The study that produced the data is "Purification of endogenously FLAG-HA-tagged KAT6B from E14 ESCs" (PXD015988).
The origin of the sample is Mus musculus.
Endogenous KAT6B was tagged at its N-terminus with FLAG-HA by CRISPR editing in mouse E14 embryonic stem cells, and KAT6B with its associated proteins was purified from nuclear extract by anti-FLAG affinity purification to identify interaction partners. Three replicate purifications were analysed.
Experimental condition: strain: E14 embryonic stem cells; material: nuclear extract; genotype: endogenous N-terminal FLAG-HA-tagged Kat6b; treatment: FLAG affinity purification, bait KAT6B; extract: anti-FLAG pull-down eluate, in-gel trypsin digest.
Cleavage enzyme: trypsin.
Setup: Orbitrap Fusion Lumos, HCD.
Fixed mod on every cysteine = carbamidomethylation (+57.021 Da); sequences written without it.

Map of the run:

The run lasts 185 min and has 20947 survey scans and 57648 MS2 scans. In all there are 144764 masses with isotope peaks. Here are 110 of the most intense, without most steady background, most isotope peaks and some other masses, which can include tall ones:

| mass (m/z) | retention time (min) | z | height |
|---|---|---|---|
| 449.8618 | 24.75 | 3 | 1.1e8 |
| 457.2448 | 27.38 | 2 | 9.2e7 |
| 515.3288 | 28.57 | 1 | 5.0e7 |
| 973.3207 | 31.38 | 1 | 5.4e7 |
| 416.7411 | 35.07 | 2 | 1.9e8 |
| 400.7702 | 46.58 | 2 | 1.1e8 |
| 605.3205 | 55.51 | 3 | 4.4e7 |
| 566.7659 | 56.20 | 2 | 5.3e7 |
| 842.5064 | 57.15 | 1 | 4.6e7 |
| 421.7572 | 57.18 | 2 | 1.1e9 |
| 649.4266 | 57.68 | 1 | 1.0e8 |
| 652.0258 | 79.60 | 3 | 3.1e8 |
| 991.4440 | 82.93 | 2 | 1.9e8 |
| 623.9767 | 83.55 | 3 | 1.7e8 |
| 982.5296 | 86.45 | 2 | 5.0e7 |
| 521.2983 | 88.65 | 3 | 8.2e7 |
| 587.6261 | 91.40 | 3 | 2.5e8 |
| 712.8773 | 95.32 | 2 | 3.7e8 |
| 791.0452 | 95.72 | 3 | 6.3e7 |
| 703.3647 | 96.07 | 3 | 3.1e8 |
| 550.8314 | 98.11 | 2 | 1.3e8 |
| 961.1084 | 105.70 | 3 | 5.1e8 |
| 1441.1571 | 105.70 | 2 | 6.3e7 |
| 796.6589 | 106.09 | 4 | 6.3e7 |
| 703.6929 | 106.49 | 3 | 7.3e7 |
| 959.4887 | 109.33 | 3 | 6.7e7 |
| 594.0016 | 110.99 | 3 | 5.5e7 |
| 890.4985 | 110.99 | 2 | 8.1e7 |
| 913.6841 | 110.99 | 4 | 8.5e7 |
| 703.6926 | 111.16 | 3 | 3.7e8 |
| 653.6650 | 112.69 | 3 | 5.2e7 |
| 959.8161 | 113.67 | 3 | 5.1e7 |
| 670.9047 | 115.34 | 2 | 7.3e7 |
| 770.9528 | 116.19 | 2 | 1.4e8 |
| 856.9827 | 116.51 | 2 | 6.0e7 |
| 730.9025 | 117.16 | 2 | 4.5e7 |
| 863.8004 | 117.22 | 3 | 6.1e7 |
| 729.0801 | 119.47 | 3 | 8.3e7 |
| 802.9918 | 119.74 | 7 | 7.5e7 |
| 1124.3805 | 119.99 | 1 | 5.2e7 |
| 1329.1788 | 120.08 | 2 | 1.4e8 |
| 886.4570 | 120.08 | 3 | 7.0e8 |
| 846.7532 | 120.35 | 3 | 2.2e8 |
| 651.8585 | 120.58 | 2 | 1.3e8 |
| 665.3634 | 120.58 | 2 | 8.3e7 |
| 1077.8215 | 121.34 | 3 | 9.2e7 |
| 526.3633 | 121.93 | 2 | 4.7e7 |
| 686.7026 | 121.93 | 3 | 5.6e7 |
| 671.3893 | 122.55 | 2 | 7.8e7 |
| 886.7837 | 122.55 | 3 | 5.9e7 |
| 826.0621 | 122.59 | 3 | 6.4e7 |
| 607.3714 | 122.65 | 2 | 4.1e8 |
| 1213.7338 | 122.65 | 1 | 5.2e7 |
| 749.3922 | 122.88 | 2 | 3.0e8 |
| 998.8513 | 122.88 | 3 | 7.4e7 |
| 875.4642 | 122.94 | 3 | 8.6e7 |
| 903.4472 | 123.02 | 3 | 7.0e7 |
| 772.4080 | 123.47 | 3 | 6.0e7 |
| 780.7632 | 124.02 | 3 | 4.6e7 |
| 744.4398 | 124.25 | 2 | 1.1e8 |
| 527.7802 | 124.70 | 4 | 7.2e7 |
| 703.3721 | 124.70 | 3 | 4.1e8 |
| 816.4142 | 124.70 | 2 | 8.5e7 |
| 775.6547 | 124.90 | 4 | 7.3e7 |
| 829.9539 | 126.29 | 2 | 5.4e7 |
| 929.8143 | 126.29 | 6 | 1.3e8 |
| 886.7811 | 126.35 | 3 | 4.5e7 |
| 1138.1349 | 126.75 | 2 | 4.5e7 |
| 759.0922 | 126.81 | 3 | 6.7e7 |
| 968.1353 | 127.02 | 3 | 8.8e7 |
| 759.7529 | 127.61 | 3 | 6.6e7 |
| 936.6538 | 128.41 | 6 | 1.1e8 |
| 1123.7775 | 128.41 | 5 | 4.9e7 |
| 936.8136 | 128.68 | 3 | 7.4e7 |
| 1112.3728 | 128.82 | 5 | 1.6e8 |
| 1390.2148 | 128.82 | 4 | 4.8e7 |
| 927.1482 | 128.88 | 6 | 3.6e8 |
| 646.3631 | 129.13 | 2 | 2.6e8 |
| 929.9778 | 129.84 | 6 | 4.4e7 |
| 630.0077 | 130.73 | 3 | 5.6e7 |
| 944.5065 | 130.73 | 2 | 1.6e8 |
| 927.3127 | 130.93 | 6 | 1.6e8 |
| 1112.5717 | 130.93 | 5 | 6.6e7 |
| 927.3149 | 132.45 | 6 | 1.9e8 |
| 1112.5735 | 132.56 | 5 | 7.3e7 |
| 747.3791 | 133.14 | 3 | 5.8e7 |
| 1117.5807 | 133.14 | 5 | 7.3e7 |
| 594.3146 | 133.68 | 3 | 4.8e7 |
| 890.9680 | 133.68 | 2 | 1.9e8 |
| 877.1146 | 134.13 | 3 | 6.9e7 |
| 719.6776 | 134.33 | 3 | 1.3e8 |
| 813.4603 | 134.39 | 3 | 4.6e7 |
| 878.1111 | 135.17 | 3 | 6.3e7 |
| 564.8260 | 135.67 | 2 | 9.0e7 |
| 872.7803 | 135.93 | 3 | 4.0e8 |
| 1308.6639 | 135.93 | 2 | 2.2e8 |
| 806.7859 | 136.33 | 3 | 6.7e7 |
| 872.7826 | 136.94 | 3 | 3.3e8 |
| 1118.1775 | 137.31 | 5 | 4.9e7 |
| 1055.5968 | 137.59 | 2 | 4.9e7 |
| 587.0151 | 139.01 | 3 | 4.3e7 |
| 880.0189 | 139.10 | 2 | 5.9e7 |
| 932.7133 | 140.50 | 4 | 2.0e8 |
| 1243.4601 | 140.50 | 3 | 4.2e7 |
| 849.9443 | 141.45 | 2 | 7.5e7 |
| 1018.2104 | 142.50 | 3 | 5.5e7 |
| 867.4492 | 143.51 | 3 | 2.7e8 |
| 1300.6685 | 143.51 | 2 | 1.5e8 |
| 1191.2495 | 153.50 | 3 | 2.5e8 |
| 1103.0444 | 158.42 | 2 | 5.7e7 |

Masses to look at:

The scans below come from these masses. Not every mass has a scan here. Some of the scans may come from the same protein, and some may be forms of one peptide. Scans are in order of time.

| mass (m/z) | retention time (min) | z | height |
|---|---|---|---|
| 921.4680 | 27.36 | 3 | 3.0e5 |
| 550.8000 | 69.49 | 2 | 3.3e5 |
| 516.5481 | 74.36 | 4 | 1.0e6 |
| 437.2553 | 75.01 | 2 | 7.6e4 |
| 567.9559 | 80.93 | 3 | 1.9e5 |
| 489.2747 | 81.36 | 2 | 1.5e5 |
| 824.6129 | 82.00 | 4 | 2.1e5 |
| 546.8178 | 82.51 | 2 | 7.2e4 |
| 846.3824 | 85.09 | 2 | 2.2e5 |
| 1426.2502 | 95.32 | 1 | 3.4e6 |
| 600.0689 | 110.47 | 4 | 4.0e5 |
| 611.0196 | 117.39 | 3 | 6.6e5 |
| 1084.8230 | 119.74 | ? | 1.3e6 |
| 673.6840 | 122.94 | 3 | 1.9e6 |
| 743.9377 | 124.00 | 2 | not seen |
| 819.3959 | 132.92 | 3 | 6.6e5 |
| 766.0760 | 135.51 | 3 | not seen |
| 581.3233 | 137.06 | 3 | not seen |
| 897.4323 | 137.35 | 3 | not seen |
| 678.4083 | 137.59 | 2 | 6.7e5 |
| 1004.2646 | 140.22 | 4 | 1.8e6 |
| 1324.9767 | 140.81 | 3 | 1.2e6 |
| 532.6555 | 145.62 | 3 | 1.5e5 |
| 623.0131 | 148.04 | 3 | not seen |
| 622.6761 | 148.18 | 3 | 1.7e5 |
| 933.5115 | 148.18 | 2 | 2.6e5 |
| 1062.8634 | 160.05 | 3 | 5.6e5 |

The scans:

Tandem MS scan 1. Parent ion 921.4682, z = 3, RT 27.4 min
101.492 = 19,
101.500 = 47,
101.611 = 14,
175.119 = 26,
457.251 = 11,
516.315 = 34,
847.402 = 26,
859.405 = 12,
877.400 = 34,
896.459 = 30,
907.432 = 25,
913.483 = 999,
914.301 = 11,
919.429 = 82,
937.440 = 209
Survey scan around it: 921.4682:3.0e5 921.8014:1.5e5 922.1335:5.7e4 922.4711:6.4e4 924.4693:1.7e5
Call: none found

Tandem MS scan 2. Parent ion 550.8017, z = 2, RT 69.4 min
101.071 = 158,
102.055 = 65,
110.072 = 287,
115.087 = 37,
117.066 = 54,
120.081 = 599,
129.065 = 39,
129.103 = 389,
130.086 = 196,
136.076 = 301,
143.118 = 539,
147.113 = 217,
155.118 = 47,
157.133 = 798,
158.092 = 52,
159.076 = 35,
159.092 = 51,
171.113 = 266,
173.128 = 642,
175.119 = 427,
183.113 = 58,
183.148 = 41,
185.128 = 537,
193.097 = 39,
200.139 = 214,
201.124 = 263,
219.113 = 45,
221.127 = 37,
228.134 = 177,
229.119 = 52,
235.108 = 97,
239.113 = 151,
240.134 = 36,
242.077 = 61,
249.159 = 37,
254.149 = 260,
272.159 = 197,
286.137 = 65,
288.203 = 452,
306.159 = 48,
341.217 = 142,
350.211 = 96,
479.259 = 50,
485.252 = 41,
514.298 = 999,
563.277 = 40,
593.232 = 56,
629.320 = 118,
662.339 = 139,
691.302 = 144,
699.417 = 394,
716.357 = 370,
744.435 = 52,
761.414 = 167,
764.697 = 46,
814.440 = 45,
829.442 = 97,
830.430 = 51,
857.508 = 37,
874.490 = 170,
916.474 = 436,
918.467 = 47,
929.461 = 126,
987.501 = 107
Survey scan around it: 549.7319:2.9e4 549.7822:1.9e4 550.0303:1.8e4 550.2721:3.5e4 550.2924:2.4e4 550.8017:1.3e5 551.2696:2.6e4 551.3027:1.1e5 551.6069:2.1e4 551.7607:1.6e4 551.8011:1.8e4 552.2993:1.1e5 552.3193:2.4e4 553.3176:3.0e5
Call: LASLSDPELR (99%)
From: Integrator complex subunit 2 (Ints2, Q80UK8)
Fragment matches:
m/z 102.055: E immonium
m/z 157.133: a2
m/z 158.092: y1-NH3
m/z 159.076: internal AS
m/z 173.128: internal SL-CO
m/z 175.119: y1
m/z 183.113: internal SL-H2O
m/z 185.128: b2
m/z 201.124: internal SL
m/z 254.149: b3-H2O
m/z 272.159: b3
m/z 288.203: y2
m/z 306.159: y5-H2O²⁺
m/z 485.252: y9-H2O²⁺
m/z 514.298: y4
m/z 629.320: y5
m/z 716.357: y6
m/z 829.442: y7
m/z 916.474: y8
m/z 987.501: y9

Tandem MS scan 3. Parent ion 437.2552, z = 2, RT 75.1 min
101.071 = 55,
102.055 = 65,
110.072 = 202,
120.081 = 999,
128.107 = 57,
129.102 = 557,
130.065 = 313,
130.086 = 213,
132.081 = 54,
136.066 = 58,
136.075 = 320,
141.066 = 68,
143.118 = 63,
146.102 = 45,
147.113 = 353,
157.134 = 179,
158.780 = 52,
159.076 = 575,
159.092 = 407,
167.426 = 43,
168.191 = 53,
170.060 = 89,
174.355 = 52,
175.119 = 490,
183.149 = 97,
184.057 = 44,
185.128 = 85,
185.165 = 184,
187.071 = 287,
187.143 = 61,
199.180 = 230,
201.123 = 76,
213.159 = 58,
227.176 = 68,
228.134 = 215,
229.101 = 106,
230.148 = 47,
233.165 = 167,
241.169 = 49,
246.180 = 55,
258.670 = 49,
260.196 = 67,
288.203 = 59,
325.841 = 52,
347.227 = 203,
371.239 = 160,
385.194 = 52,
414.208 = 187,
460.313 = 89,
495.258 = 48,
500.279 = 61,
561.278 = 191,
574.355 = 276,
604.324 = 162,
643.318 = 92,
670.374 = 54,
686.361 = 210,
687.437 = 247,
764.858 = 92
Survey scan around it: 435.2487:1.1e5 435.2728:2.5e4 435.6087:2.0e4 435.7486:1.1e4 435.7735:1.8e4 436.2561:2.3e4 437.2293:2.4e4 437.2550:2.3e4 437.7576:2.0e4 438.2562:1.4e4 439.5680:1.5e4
Call: DALNISIK (99%)
From: Zinc finger and BTB domain containing 10 (Zbtb10, E9Q8X5)
Fragment matches:
m/z 129.102: y1-H2O
m/z 130.086: y1-NH3
m/z 147.113: y1
m/z 159.076: a2
m/z 187.071: b2
m/z 260.196: y2
m/z 347.227: y3
m/z 460.313: y4
m/z 574.355: y5
m/z 687.437: y6

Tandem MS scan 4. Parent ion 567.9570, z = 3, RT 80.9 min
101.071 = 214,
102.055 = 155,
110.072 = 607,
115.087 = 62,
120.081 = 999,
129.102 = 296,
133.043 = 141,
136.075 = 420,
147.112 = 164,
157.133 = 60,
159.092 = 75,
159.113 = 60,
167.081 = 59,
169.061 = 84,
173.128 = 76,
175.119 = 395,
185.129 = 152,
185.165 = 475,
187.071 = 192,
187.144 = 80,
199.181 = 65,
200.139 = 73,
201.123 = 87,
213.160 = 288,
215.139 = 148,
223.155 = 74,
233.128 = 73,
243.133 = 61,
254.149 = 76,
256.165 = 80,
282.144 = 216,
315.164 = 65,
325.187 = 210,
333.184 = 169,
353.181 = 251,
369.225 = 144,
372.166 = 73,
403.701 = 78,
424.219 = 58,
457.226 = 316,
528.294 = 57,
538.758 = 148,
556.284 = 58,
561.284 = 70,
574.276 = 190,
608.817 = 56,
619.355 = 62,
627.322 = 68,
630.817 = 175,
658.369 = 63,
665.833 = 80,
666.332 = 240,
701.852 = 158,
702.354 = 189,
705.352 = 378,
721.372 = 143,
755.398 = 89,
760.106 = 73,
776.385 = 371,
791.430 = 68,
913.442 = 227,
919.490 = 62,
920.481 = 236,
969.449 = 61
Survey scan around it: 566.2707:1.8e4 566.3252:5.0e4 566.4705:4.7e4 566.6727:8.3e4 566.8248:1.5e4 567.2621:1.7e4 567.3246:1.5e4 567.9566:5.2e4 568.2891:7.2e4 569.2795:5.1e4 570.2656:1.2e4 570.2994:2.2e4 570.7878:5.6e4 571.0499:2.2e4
Call: EGLAALAYHAGLSDSAR (99%)
From: RecQ-like DNA helicase BLM (Blm, O88700)
Fragment matches:
m/z 102.055: a1
m/z 110.072: H immonium
m/z 136.075: Y immonium
m/z 157.133: internal LA-CO
m/z 169.061: b2-H2O
m/z 173.128: internal LS-CO
m/z 175.119: y1
m/z 185.129: internal LA
m/z 187.071: b2
m/z 201.123: internal LS
m/z 256.165: internal LAA
m/z 282.144: b3-H2O
m/z 333.184: y3
m/z 353.181: y7²⁺
m/z 372.166: internal AYH
m/z 424.219: b5-H2O
m/z 457.226: y9²⁺
m/z 538.758: y10²⁺
m/z 574.276: y11²⁺
m/z 630.817: y12²⁺
m/z 666.332: y13²⁺
m/z 701.852: y14²⁺
m/z 702.354: y14²⁺ iso1
m/z 705.352: y7
m/z 776.385: y8
m/z 913.442: y9

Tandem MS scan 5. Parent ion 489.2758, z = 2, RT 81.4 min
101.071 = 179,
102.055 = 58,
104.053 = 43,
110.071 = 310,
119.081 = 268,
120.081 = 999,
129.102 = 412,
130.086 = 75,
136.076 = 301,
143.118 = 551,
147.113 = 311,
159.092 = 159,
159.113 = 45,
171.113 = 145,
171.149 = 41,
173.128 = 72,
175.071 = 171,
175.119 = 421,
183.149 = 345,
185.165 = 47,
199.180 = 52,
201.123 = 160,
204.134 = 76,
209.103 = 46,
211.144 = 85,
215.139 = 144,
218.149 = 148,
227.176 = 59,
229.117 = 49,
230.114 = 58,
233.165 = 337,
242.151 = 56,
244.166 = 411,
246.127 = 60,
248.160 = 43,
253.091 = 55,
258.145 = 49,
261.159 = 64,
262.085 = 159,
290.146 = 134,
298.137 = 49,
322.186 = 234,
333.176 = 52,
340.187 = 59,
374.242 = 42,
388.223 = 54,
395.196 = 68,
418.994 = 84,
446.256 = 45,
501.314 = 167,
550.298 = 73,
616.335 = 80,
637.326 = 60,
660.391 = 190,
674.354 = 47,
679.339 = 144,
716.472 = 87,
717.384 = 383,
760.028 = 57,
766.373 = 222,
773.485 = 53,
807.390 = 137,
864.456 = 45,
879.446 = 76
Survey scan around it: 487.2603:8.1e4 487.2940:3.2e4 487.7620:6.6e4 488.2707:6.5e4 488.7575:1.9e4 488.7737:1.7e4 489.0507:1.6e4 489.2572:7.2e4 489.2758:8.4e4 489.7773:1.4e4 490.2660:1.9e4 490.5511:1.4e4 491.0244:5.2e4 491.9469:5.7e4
Call: LFTDLVNR (99%)
From: Zinc finger, C3H1-type containing (Zfc3h1, B2RT41)
Fragment matches:
m/z 120.081: F immonium
m/z 175.119: y1
m/z 233.165: a2
m/z 261.159: b2
m/z 388.223: y3
m/z 501.314: y4
m/z 616.335: y5
m/z 717.384: y6
m/z 864.456: y7

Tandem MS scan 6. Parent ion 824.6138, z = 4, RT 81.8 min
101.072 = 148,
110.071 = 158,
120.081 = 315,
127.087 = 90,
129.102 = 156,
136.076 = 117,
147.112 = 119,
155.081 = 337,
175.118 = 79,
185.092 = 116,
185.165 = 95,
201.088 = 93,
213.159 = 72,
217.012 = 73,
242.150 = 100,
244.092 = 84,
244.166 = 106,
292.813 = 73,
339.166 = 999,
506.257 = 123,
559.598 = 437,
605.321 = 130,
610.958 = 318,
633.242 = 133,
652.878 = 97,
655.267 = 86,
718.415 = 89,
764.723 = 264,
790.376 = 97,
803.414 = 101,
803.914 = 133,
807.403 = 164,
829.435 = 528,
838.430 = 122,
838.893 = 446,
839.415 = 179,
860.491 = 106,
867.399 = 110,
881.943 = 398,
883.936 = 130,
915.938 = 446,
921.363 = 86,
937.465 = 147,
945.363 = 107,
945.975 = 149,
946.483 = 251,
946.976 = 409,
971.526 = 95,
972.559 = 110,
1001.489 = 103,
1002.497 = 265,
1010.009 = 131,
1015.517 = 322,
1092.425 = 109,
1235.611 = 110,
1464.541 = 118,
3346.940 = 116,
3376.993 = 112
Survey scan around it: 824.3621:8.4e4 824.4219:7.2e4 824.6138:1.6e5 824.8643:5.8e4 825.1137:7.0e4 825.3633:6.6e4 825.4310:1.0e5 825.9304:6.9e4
Call: no peptide assigned

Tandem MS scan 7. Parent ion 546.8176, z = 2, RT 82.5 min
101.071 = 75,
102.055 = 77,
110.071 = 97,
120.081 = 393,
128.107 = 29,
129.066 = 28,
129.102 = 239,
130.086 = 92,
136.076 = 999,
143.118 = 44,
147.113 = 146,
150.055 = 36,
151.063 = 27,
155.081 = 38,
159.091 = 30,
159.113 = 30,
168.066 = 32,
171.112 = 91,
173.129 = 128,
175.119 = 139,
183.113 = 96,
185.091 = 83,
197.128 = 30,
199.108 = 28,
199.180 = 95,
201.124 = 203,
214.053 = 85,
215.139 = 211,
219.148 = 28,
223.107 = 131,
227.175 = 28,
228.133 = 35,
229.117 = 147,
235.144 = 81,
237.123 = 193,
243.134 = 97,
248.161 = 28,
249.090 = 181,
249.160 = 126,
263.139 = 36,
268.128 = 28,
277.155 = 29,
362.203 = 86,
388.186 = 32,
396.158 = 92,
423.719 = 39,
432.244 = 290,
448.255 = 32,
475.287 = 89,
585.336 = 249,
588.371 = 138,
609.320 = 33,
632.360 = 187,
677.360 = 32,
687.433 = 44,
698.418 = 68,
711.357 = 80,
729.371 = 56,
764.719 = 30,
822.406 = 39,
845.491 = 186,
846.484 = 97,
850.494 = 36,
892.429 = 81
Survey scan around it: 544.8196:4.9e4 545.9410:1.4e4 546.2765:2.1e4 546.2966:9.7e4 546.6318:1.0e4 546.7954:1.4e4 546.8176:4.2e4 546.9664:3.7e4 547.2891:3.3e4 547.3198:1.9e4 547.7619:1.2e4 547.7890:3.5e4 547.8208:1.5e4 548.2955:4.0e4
Call: ELYVILSQK (99%)
From: Vacuolar fusion protein CCZ1 homolog (Ccz1, Q8C1Y8)
Fragment matches:
m/z 101.071: Q immonium
m/z 102.055: a1
m/z 129.102: y1-H2O
m/z 130.086: y1-NH3
m/z 136.076: Y immonium
m/z 147.113: y1
m/z 215.139: a2
m/z 243.134: b2
m/z 362.203: y3
m/z 388.186: b3-H2O
m/z 475.287: y4
m/z 588.371: y5
m/z 687.433: y6
m/z 850.494: y7

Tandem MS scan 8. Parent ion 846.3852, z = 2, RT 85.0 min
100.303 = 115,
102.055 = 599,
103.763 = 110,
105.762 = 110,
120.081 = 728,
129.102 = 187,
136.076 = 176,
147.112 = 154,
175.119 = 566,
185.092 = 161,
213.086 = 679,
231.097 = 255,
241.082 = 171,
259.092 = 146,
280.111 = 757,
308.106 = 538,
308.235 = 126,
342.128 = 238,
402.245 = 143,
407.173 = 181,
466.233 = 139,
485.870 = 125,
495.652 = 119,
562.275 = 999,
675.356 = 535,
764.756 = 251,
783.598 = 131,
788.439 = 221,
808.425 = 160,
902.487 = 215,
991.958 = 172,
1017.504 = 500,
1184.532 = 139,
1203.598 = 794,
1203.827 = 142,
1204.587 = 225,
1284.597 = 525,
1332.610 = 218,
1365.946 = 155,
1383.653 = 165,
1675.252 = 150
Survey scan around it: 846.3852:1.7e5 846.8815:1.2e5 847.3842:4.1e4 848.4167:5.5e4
Call: ETEEGEDNLLCNLR (90%)
From: Integrator complex subunit 2 (Ints2, Q80UK8)
Fragment matches:
m/z 102.055: a1
m/z 175.119: y1
m/z 213.086: b2-H2O
m/z 231.097: b2
m/z 241.082: internal EE-H2O
m/z 259.092: internal EE
m/z 342.128: b3-H2O
m/z 402.245: y3
m/z 562.275: y4
m/z 675.356: y5
m/z 788.439: y6
m/z 902.487: y7
m/z 1017.504: y8
m/z 1203.598: y10
m/z 1332.610: y11

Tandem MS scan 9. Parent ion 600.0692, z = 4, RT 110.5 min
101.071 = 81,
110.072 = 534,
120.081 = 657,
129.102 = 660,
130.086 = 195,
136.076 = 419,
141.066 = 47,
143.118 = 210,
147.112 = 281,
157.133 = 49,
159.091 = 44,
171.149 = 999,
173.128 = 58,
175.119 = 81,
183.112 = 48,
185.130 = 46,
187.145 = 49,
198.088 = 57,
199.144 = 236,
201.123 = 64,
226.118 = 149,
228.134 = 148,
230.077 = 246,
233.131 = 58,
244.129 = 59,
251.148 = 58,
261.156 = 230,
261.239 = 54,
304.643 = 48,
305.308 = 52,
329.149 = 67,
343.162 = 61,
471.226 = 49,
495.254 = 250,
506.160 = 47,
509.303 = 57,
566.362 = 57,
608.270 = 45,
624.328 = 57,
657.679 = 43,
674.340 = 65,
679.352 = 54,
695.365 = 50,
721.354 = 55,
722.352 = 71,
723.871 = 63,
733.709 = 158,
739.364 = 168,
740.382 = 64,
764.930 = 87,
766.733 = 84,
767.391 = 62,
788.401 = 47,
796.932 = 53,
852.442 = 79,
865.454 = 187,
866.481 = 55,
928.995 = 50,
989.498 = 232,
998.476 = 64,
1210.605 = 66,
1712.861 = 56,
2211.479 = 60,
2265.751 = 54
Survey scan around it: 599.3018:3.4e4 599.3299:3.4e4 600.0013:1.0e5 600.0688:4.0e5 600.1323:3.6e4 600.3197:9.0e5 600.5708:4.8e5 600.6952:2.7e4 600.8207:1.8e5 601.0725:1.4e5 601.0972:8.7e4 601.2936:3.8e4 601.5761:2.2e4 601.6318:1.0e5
Call: VVDNLQHLYNLVHLDLSYNK (99%)
From: Nischarin (Nisch, Q80TM9)
Fragment matches:
m/z 101.071: Q immonium
m/z 110.072: H immonium
m/z 129.102: y1-H2O
m/z 130.086: y1-NH3
m/z 136.076: Y immonium
m/z 147.112: y1
m/z 171.149: a2
m/z 173.128: internal LS-CO
m/z 183.112: internal LS-H2O
m/z 199.144: b2
m/z 201.123: internal LS
m/z 228.134: internal NL
m/z 230.077: internal DN
m/z 244.129: y2-NH3
m/z 251.148: internal HL
m/z 261.156: y2
m/z 343.162: internal DNL
m/z 495.254: y8²⁺
m/z 624.328: y5
m/z 695.365: y17³⁺
m/z 721.354: y6-H2O
m/z 733.709: y18³⁺
m/z 739.364: y6
m/z 766.733: y19³⁺
m/z 788.401: b7-H2O
m/z 852.442: y7
m/z 928.995: y15²⁺
m/z 989.498: y8

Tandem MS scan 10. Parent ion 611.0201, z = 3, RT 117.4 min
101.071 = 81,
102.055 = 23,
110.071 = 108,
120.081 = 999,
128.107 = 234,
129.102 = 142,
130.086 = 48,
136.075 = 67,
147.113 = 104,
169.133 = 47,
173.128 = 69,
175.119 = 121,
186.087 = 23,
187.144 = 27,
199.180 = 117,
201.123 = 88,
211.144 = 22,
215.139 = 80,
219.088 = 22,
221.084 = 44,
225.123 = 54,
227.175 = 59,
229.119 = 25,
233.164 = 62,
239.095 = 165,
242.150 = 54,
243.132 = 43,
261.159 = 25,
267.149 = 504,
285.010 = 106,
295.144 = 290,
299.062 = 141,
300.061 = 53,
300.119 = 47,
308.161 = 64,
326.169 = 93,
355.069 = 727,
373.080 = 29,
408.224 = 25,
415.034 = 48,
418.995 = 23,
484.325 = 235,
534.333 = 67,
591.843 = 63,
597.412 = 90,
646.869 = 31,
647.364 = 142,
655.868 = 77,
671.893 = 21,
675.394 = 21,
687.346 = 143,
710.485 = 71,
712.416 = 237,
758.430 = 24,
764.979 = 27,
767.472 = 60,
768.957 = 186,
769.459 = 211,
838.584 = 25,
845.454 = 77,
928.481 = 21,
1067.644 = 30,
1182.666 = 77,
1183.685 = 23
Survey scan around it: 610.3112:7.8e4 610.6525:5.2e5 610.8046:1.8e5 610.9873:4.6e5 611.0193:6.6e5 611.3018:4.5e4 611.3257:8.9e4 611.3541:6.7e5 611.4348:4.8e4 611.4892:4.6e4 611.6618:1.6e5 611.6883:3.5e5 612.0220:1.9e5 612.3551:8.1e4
Call: FFILQDGGDKLLPVLR (99%)
From: Zinc finger, C3H1-type containing (Zfc3h1, B2RT41)
Fragment matches:
m/z 101.071: Q immonium
m/z 120.081: F immonium
m/z 175.119: y1
m/z 199.180: internal IL-CO
m/z 211.144: internal LP
m/z 227.175: internal IL
m/z 233.164: internal FI-CO
m/z 242.150: internal LQ
m/z 261.159: internal FI
m/z 267.149: a2
m/z 295.144: b2
m/z 408.224: b3
m/z 484.325: y4
m/z 534.333: y10²⁺
m/z 591.843: y11²⁺
m/z 597.412: y5
m/z 646.869: y12-H2O²⁺
m/z 647.364: y12-NH3²⁺
m/z 655.868: y12²⁺
m/z 710.485: y6
m/z 712.416: y13²⁺
m/z 768.957: y14²⁺
m/z 769.459: y14²⁺ iso1
m/z 838.584: y7
m/z 1067.644: y10
m/z 1182.666: y11

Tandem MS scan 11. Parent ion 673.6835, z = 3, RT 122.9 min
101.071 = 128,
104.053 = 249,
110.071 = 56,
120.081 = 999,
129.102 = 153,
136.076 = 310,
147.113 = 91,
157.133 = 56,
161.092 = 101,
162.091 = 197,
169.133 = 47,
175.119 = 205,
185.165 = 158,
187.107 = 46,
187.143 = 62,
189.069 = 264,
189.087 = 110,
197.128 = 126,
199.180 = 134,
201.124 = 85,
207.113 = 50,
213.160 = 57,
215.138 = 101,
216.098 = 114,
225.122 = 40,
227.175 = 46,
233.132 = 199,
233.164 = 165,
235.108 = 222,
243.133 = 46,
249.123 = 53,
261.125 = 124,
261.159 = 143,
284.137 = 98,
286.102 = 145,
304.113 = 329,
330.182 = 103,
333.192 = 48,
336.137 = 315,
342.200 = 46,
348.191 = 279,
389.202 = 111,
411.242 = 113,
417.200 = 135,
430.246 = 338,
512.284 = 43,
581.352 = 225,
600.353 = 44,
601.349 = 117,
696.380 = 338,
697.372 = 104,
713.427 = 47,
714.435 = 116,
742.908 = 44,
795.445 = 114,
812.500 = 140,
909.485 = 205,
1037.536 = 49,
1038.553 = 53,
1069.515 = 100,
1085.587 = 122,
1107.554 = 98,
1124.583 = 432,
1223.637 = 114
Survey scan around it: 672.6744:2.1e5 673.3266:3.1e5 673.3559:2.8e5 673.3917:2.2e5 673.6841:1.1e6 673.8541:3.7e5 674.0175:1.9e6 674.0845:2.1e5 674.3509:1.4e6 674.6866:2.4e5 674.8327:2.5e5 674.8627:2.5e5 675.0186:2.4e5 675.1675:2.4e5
Call: MGFLSFLVSQNVDGLHVR (99%)
From: NAD-dependent protein deacylase sirtuin-6 (Sirt6, P59941)
Fragment matches:
m/z 101.071: Q immonium
m/z 104.053: M immonium
m/z 110.071: H immonium
m/z 120.081: F immonium
m/z 175.119: y1
m/z 189.069: b2
m/z 330.182: internal FLS-H2O
m/z 336.137: b3
m/z 348.191: internal FLS
m/z 411.242: y3
m/z 581.352: y5
m/z 696.380: y6
m/z 795.445: y7
m/z 909.485: y8
m/z 1037.536: y9
m/z 1107.554: y10-NH3
m/z 1124.583: y10
m/z 1223.637: y11

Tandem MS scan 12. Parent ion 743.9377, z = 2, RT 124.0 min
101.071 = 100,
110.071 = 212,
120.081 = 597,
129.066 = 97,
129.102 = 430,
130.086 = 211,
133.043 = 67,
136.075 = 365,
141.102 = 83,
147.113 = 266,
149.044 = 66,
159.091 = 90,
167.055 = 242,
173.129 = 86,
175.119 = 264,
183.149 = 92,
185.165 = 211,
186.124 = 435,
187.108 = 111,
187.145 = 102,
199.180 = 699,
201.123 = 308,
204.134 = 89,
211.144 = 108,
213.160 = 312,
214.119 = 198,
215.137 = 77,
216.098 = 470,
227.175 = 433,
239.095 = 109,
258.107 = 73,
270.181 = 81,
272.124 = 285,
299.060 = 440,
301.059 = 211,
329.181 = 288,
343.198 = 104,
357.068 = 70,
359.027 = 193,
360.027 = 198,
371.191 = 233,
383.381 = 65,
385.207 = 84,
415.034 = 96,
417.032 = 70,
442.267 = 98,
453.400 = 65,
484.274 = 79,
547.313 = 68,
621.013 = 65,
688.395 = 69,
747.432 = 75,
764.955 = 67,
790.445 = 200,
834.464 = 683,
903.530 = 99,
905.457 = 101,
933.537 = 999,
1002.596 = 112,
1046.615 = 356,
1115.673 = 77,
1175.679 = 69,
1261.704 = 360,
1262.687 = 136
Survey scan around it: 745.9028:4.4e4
Call: VGDVIVLGMITQLK picked at isotope +1 (90%)
From: DNA polymerase epsilon subunit 2 (Pole2, O54956)
Fragment matches:
m/z 101.071: Q immonium
m/z 129.102: a2
m/z 130.086: y1-NH3
m/z 147.113: y1
m/z 272.124: b3
m/z 343.198: a4
m/z 371.191: b4
m/z 484.274: b5
m/z 790.445: y7
m/z 903.530: y8
m/z 1002.596: y9
m/z 1115.673: y10

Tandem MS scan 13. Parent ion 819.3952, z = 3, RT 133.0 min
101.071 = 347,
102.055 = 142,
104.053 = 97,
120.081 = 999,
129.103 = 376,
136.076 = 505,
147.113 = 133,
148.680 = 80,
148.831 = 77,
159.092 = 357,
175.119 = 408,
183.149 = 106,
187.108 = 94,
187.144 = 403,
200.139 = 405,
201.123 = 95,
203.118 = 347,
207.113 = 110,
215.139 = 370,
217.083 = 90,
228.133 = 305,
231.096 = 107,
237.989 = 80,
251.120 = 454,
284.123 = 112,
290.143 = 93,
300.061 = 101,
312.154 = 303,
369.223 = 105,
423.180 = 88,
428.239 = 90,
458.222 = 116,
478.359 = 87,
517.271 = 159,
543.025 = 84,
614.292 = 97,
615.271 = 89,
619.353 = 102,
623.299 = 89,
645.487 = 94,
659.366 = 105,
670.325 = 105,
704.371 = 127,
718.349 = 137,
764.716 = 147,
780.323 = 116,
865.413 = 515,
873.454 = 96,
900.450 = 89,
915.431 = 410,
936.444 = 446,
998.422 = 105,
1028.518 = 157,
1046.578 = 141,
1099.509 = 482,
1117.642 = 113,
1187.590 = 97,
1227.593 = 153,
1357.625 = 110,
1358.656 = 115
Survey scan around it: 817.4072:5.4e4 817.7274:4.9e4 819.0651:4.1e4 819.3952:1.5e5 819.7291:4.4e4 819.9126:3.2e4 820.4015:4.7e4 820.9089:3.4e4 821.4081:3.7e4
Call: DTDRQWLIDTLYAFNSGAVDR (99%)
From: 26S proteasome non-ATPase regulatory subunit 13 (Psmd13, Q9WVJ2)
Fragment matches:
m/z 101.071: Q immonium
m/z 120.081: F immonium
m/z 136.076: Y immonium
m/z 159.092: W immonium
m/z 175.119: y1
m/z 187.144: internal TL-CO
m/z 215.139: internal TL
m/z 217.083: b2
m/z 228.133: internal GAV
m/z 290.143: y2
m/z 458.222: b7²⁺
m/z 517.271: y5
m/z 614.292: b10-NH3²⁺
m/z 670.325: b11-H2O²⁺
m/z 718.349: y7
m/z 865.413: y8
m/z 915.431: b7
m/z 936.444: y9
m/z 1028.518: b8
m/z 1099.509: y10

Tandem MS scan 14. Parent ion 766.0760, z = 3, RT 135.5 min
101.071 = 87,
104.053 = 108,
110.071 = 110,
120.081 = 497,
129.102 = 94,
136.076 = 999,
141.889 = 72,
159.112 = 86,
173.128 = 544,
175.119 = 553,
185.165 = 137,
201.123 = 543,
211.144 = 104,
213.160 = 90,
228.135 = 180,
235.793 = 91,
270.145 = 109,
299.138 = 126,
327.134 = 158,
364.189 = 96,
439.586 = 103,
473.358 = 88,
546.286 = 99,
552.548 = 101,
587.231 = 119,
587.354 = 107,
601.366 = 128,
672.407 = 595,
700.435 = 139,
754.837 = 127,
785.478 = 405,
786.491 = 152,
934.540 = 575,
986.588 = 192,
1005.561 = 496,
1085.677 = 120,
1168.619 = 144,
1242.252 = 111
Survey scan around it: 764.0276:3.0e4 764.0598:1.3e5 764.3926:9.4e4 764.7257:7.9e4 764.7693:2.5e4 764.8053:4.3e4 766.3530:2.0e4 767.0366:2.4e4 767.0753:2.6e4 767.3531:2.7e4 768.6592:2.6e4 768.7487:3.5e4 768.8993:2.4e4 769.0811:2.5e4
Call: ITQYEKSLYYASFLEALVR picked at isotope +2 (90%)
From: Eukaryotic translation initiation factor 3 subunit J-A (Eif3j1, Q3UGC7) (or a close relative)
Fragment matches:
m/z 101.071: Q immonium
m/z 120.081: F immonium
m/z 136.076: Y immonium
m/z 173.128: internal SL-CO
m/z 175.119: y1
m/z 185.165: internal LV-CO
m/z 201.123: internal SL
m/z 213.160: internal LV
m/z 299.138: internal YY-CO
m/z 327.134: internal YY
m/z 364.189: internal SLY
m/z 587.354: y5
m/z 700.435: y6
m/z 934.540: y8
m/z 1005.561: y9
m/z 1168.619: y10

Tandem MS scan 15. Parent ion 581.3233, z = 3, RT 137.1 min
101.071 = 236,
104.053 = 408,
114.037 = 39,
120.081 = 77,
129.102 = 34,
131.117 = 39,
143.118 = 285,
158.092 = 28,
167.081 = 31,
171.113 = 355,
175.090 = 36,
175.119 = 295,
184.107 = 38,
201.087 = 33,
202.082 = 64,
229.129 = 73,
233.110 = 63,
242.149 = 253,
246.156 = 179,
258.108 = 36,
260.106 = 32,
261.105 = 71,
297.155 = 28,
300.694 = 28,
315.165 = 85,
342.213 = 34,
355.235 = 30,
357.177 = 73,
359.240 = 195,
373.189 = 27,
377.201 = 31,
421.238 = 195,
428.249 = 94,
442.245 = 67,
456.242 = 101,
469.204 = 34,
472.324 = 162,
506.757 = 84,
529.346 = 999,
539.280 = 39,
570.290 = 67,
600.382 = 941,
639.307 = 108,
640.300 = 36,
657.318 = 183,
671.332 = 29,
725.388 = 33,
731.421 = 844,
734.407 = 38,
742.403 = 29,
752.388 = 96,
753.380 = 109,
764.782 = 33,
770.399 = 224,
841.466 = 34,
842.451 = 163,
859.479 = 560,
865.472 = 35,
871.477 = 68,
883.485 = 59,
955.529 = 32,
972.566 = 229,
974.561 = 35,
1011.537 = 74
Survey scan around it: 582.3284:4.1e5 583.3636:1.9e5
Call: VAEGVNSLLQMAGLLAR (99%)
From: Replication factor C subunit 2 (Rfc2, Q9WUK4)
Fragment matches:
m/z 101.071: Q immonium
m/z 104.053: M immonium
m/z 143.118: a2
m/z 158.092: y1-NH3
m/z 171.113: b2
m/z 175.119: y1
m/z 201.087: internal AE
m/z 202.082: internal NS
m/z 229.129: y2-NH3
m/z 242.149: internal LQ
m/z 246.156: y2
m/z 258.108: internal AEG
m/z 260.106: internal QM
m/z 297.155: internal NSL-H2O
m/z 300.694: y6²⁺
m/z 315.165: internal NSL
m/z 342.213: y3-NH3
m/z 355.235: internal LLQ
m/z 357.177: b4
m/z 359.240: y3
m/z 373.189: internal LQM
m/z 428.249: a5
m/z 456.242: b5
m/z 472.324: y4
m/z 529.346: y5
m/z 570.290: b6
m/z 600.382: y6
m/z 639.307: b7-H2O
m/z 640.300: b7-NH3
m/z 657.318: b7
m/z 731.421: y7
m/z 752.388: b8-H2O
m/z 753.380: b8-NH3
m/z 770.399: b8
m/z 842.451: y8-NH3
m/z 859.479: y8
m/z 865.472: b9-H2O
m/z 883.485: b9
m/z 955.529: y9-NH3
m/z 972.566: y9
m/z 1011.537: b10

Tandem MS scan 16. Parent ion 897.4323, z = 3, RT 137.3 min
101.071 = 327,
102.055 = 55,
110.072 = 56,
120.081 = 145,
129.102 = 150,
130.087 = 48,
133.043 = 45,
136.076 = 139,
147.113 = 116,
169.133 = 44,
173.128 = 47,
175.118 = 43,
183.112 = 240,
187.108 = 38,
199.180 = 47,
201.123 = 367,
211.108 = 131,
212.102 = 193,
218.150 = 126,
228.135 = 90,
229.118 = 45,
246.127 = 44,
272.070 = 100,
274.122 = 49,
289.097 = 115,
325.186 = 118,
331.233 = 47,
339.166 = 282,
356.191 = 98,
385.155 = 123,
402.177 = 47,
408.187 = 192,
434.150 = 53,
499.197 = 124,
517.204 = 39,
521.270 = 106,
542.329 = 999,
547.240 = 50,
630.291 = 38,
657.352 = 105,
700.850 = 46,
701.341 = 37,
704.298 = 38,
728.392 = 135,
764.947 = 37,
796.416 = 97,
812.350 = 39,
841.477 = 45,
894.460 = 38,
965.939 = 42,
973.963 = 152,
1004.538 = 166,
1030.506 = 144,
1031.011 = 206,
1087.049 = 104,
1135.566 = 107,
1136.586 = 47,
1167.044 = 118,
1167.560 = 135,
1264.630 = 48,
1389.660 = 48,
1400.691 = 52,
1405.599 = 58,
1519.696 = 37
Call: EVQCLICCLLHQMYIADPNIAK picked at isotope +1 (90%)
From: Integrator complex subunit 2 (Ints2, Q80UK8)
Fragment matches:
m/z 101.071: Q immonium
m/z 102.055: a1
m/z 110.072: H immonium
m/z 129.102: y1-H2O
m/z 130.087: y1-NH3
m/z 133.043: C(cam) immonium
m/z 136.076: Y immonium
m/z 147.113: y1
m/z 201.123: a2
m/z 211.108: b2-H2O
m/z 212.102: internal PN
m/z 218.150: y2
m/z 228.135: internal VQ
m/z 229.118: b2
m/z 246.127: internal CL-CO
m/z 274.122: internal CL
m/z 289.097: internal QC
m/z 325.186: internal PNI
m/z 331.233: y3
m/z 339.166: b3-H2O
m/z 356.191: y7-NH3²⁺
m/z 402.177: internal QCL
m/z 434.150: internal ICC
m/z 499.197: b4-H2O
m/z 517.204: b4
m/z 542.329: y5
m/z 630.291: b5
m/z 657.352: y6
m/z 700.850: y12²⁺
m/z 728.392: y7
m/z 841.477: y8
m/z 973.963: y16²⁺
m/z 1004.538: y9
m/z 1030.506: y17²⁺
m/z 1031.011: y17²⁺ iso1
m/z 1087.049: y18²⁺
m/z 1135.566: y10
m/z 1400.691: y12

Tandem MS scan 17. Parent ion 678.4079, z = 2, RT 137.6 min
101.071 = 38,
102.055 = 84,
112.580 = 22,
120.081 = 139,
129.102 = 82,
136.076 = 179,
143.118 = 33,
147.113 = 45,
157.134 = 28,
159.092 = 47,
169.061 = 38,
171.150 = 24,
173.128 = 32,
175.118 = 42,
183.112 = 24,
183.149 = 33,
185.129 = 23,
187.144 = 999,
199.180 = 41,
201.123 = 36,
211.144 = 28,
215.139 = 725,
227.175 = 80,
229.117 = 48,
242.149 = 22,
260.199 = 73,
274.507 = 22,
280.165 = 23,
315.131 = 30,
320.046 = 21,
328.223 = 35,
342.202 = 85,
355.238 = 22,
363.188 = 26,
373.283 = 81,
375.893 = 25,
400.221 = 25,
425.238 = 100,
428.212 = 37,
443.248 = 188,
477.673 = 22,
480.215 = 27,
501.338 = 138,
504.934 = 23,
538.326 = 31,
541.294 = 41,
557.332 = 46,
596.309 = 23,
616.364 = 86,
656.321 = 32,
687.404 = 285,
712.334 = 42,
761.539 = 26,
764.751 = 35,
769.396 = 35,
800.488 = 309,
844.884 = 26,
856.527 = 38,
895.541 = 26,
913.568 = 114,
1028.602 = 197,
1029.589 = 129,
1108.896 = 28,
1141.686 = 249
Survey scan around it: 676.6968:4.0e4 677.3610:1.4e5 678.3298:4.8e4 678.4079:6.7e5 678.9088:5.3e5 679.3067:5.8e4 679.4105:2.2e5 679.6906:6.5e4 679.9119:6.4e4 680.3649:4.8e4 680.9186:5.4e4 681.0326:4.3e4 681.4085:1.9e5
Call: TLLDILADGAILK (99%)
From: Exonuclease 3'-5' domain-containing protein 2 (Exd2, Q8VEG4)
Fragment matches:
m/z 129.102: y1-H2O
m/z 147.113: y1
m/z 157.134: internal LA-CO
m/z 185.129: internal LA
m/z 187.144: a2
m/z 199.180: internal LL-CO
m/z 201.123: internal LD-CO
m/z 215.139: b2
m/z 227.175: internal LL
m/z 229.117: internal LD
m/z 242.149: internal GAI
m/z 260.199: y2
m/z 315.131: internal ADGA
m/z 328.223: b3
m/z 342.202: internal LLD
m/z 373.283: y3
m/z 425.238: b4-H2O
m/z 443.248: b4
m/z 501.338: y5
m/z 538.326: b5-H2O
m/z 616.364: y6
m/z 687.404: y7
m/z 800.488: y8
m/z 913.568: y9
m/z 1028.602: y10
m/z 1141.686: y11

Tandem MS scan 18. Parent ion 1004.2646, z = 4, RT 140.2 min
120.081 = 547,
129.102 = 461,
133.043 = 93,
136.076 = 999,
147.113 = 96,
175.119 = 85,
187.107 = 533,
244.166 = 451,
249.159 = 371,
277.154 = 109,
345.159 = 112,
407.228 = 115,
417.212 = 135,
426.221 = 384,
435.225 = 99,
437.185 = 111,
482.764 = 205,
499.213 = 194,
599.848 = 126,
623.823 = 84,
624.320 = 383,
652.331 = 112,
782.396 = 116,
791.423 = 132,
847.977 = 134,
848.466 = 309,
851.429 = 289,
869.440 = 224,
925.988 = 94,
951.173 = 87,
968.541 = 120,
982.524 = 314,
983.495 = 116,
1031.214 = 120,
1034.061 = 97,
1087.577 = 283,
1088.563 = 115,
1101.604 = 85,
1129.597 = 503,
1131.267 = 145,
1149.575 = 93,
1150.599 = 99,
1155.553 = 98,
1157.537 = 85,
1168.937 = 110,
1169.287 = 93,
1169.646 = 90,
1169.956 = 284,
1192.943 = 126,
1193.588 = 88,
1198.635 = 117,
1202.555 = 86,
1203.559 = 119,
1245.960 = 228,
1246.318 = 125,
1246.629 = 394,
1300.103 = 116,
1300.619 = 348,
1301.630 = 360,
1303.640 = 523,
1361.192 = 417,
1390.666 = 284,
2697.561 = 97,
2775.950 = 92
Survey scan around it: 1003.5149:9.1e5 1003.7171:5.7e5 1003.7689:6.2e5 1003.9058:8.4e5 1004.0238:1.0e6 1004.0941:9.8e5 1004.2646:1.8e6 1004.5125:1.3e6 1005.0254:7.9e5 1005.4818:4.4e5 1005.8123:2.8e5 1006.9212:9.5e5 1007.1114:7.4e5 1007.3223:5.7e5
Call: LYCALMGIAGLKPTEEEAEQLLQLMTSRPPATPAGVR picked at isotope +2 (90%)
From: Integrator complex subunit 2 (Ints2, Q80UK8)
Fragment matches:
m/z 133.043: C(cam) immonium
m/z 136.076: Y immonium
m/z 175.119: y1
m/z 249.159: a2
m/z 277.154: b2
m/z 345.159: internal CAL
m/z 437.185: b3
m/z 791.423: y15²⁺
m/z 847.977: y16²⁺
m/z 848.466: y9-NH3
m/z 968.541: y18²⁺
m/z 1087.577: y31³⁺
m/z 1131.267: y32³⁺
m/z 1168.937: y33³⁺
m/z 1245.960: y35³⁺
m/z 1361.192: y25²⁺

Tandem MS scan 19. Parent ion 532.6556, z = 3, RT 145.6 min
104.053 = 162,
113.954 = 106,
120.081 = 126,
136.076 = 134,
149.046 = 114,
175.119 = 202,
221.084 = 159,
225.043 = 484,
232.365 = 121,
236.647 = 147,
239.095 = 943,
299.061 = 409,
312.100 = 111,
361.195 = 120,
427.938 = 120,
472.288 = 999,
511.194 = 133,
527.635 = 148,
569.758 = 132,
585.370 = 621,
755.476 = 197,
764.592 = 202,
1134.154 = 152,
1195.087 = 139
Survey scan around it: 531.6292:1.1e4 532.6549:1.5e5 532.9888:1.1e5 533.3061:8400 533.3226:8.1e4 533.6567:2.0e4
Call: QLLLELMGILPTVR (90%)
From: Integrator complex subunit 2 (Ints2, Q80UK8)
Fragment matches:
m/z 104.053: M immonium
m/z 175.119: y1
m/z 236.647: y4²⁺
m/z 472.288: y4
m/z 585.370: y5
m/z 755.476: y7

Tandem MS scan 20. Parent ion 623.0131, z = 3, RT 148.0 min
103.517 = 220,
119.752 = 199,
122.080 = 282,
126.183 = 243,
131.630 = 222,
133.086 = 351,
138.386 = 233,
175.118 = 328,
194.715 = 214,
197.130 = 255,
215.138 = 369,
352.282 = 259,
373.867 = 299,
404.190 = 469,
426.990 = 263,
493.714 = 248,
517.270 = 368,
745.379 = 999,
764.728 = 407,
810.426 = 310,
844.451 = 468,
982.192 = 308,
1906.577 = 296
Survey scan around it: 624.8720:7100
Call: ELPLEEVLVVDLINDR picked at isotope +1 (90%)
From: DENN domain-containing protein 2A (Dennd2a, Q8C4S8)
Fragment matches:
m/z 175.118: y1
m/z 215.138: a2
m/z 404.190: y3
m/z 517.270: y4
m/z 745.379: y6
m/z 810.426: b7
m/z 844.451: y7

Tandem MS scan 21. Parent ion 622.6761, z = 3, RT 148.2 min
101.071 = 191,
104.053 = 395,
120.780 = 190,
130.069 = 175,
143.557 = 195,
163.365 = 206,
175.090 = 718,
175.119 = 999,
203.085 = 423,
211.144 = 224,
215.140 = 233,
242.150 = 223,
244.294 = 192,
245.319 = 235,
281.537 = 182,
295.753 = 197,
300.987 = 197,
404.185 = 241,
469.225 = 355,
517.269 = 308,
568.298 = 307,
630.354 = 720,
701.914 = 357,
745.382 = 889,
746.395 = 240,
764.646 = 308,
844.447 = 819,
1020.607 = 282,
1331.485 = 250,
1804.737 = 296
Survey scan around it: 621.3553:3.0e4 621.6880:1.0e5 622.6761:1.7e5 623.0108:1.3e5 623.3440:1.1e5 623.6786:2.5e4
Call: ELPLEEVLVVDLINDR (90%)
From: DENN domain-containing protein 2A (Dennd2a, Q8C4S8)
Fragment matches:
m/z 175.119: y1
m/z 215.140: a2
m/z 404.185: y3
m/z 469.225: internal PLEE
m/z 517.269: y4
m/z 568.298: internal PLEEV
m/z 630.354: y5
m/z 745.382: y6
m/z 844.447: y7

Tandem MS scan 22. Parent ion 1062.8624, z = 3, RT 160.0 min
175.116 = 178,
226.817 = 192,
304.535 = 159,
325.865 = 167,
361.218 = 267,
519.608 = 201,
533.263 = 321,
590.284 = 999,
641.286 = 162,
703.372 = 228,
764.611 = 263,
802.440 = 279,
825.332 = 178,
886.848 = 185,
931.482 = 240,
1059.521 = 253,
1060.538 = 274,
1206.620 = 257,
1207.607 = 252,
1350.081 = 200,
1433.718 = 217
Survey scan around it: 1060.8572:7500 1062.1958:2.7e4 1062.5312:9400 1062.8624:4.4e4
Call: SNPEATNQPVTEQEILNLFQEVIGGDSVR picked at isotope +2 (80%)
From: Integrator complex subunit 2 (Ints2, Q80UK8), if the peptide is right
Fragment matches:
m/z 175.116: y1
m/z 361.218: y3
m/z 533.263: y5
m/z 590.284: y6
m/z 641.286: internal PEATNQ
m/z 703.372: y7
m/z 802.440: y8
m/z 825.332: b8-NH3
m/z 931.482: y9
m/z 1206.620: y11
m/z 1433.718: y13

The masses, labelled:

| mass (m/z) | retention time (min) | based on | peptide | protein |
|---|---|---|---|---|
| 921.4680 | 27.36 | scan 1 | unknown | - |
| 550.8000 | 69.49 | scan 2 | LASLSDPELR | Ints2 |
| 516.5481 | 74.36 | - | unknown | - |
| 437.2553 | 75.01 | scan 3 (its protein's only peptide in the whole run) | DALNISIK | Zbtb10 (rests on one peptide) |
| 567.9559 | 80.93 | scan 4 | EGLAALAYHAGLSDSAR | Blm |
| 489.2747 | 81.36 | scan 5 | LFTDLVNR | Zfc3h1 |
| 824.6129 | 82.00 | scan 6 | unknown | - |
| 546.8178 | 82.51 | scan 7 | ELYVILSQK | Ccz1 |
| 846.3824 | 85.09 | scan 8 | ETEEGEDNLLCNLR | Ints2 |
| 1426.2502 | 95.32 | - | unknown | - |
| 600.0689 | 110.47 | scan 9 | VVDNLQHLYNLVHLDLSYNK | Nisch |
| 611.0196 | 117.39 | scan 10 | FFILQDGGDKLLPVLR | Zfc3h1 |
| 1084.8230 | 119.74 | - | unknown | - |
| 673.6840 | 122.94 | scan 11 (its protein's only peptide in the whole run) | MGFLSFLVSQNVDGLHVR | Sirt6 (rests on one peptide) |
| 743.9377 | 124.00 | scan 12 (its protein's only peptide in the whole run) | VGDVIVLGMITQLK picked at isotope +1 | Pole2 (rests on one peptide) |
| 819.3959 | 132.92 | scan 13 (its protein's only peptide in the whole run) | DTDRQWLIDTLYAFNSGAVDR | Psmd13 (rests on one peptide) |
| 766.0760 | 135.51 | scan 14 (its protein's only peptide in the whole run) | ITQYEKSLYYASFLEALVR picked at isotope +2 | Eif3j1 (or a close relative) (rests on one peptide) |
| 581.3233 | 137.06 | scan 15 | VAEGVNSLLQMAGLLAR | Rfc2 |
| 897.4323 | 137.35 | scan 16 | EVQCLICCLLHQMYIADPNIAK picked at isotope +1 | Ints2 |
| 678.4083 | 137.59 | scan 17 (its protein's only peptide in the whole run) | TLLDILADGAILK | Exd2 (rests on one peptide) |
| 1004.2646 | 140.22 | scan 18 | LYCALMGIAGLKPTEEEAEQLLQLMTSRPPATPAGVR picked at isotope +2 | Ints2 |
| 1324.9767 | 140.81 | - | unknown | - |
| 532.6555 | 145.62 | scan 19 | QLLLELMGILPTVR | Ints2 |
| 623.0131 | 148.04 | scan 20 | ELPLEEVLVVDLINDR picked at isotope +1 | Dennd2a |
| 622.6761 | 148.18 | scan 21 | ELPLEEVLVVDLINDR | Dennd2a |
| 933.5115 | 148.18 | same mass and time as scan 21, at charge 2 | ELPLEEVLVVDLINDR | Dennd2a |
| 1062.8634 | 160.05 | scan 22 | SNPEATNQPVTEQEILNLFQEVIGGDSVR picked at isotope +2 (uncertain) | Ints2, if the peptide is right |

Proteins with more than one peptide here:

- Scans 2, 8, 16, 18 and 19: 5 peptides of Integrator complex subunit 2 (Ints2, Q80UK8). These scans cover residues 27-36, 335-348, 384-420 and 972-1007 of its 1198 residues. Scan 22 may belong here too.
- Scans 5 and 10: 2 peptides of Zinc finger, C3H1-type containing (Zfc3h1, B2RT41). These scans cover residues 1682-1697 and 1811-1818 of its 1992 residues.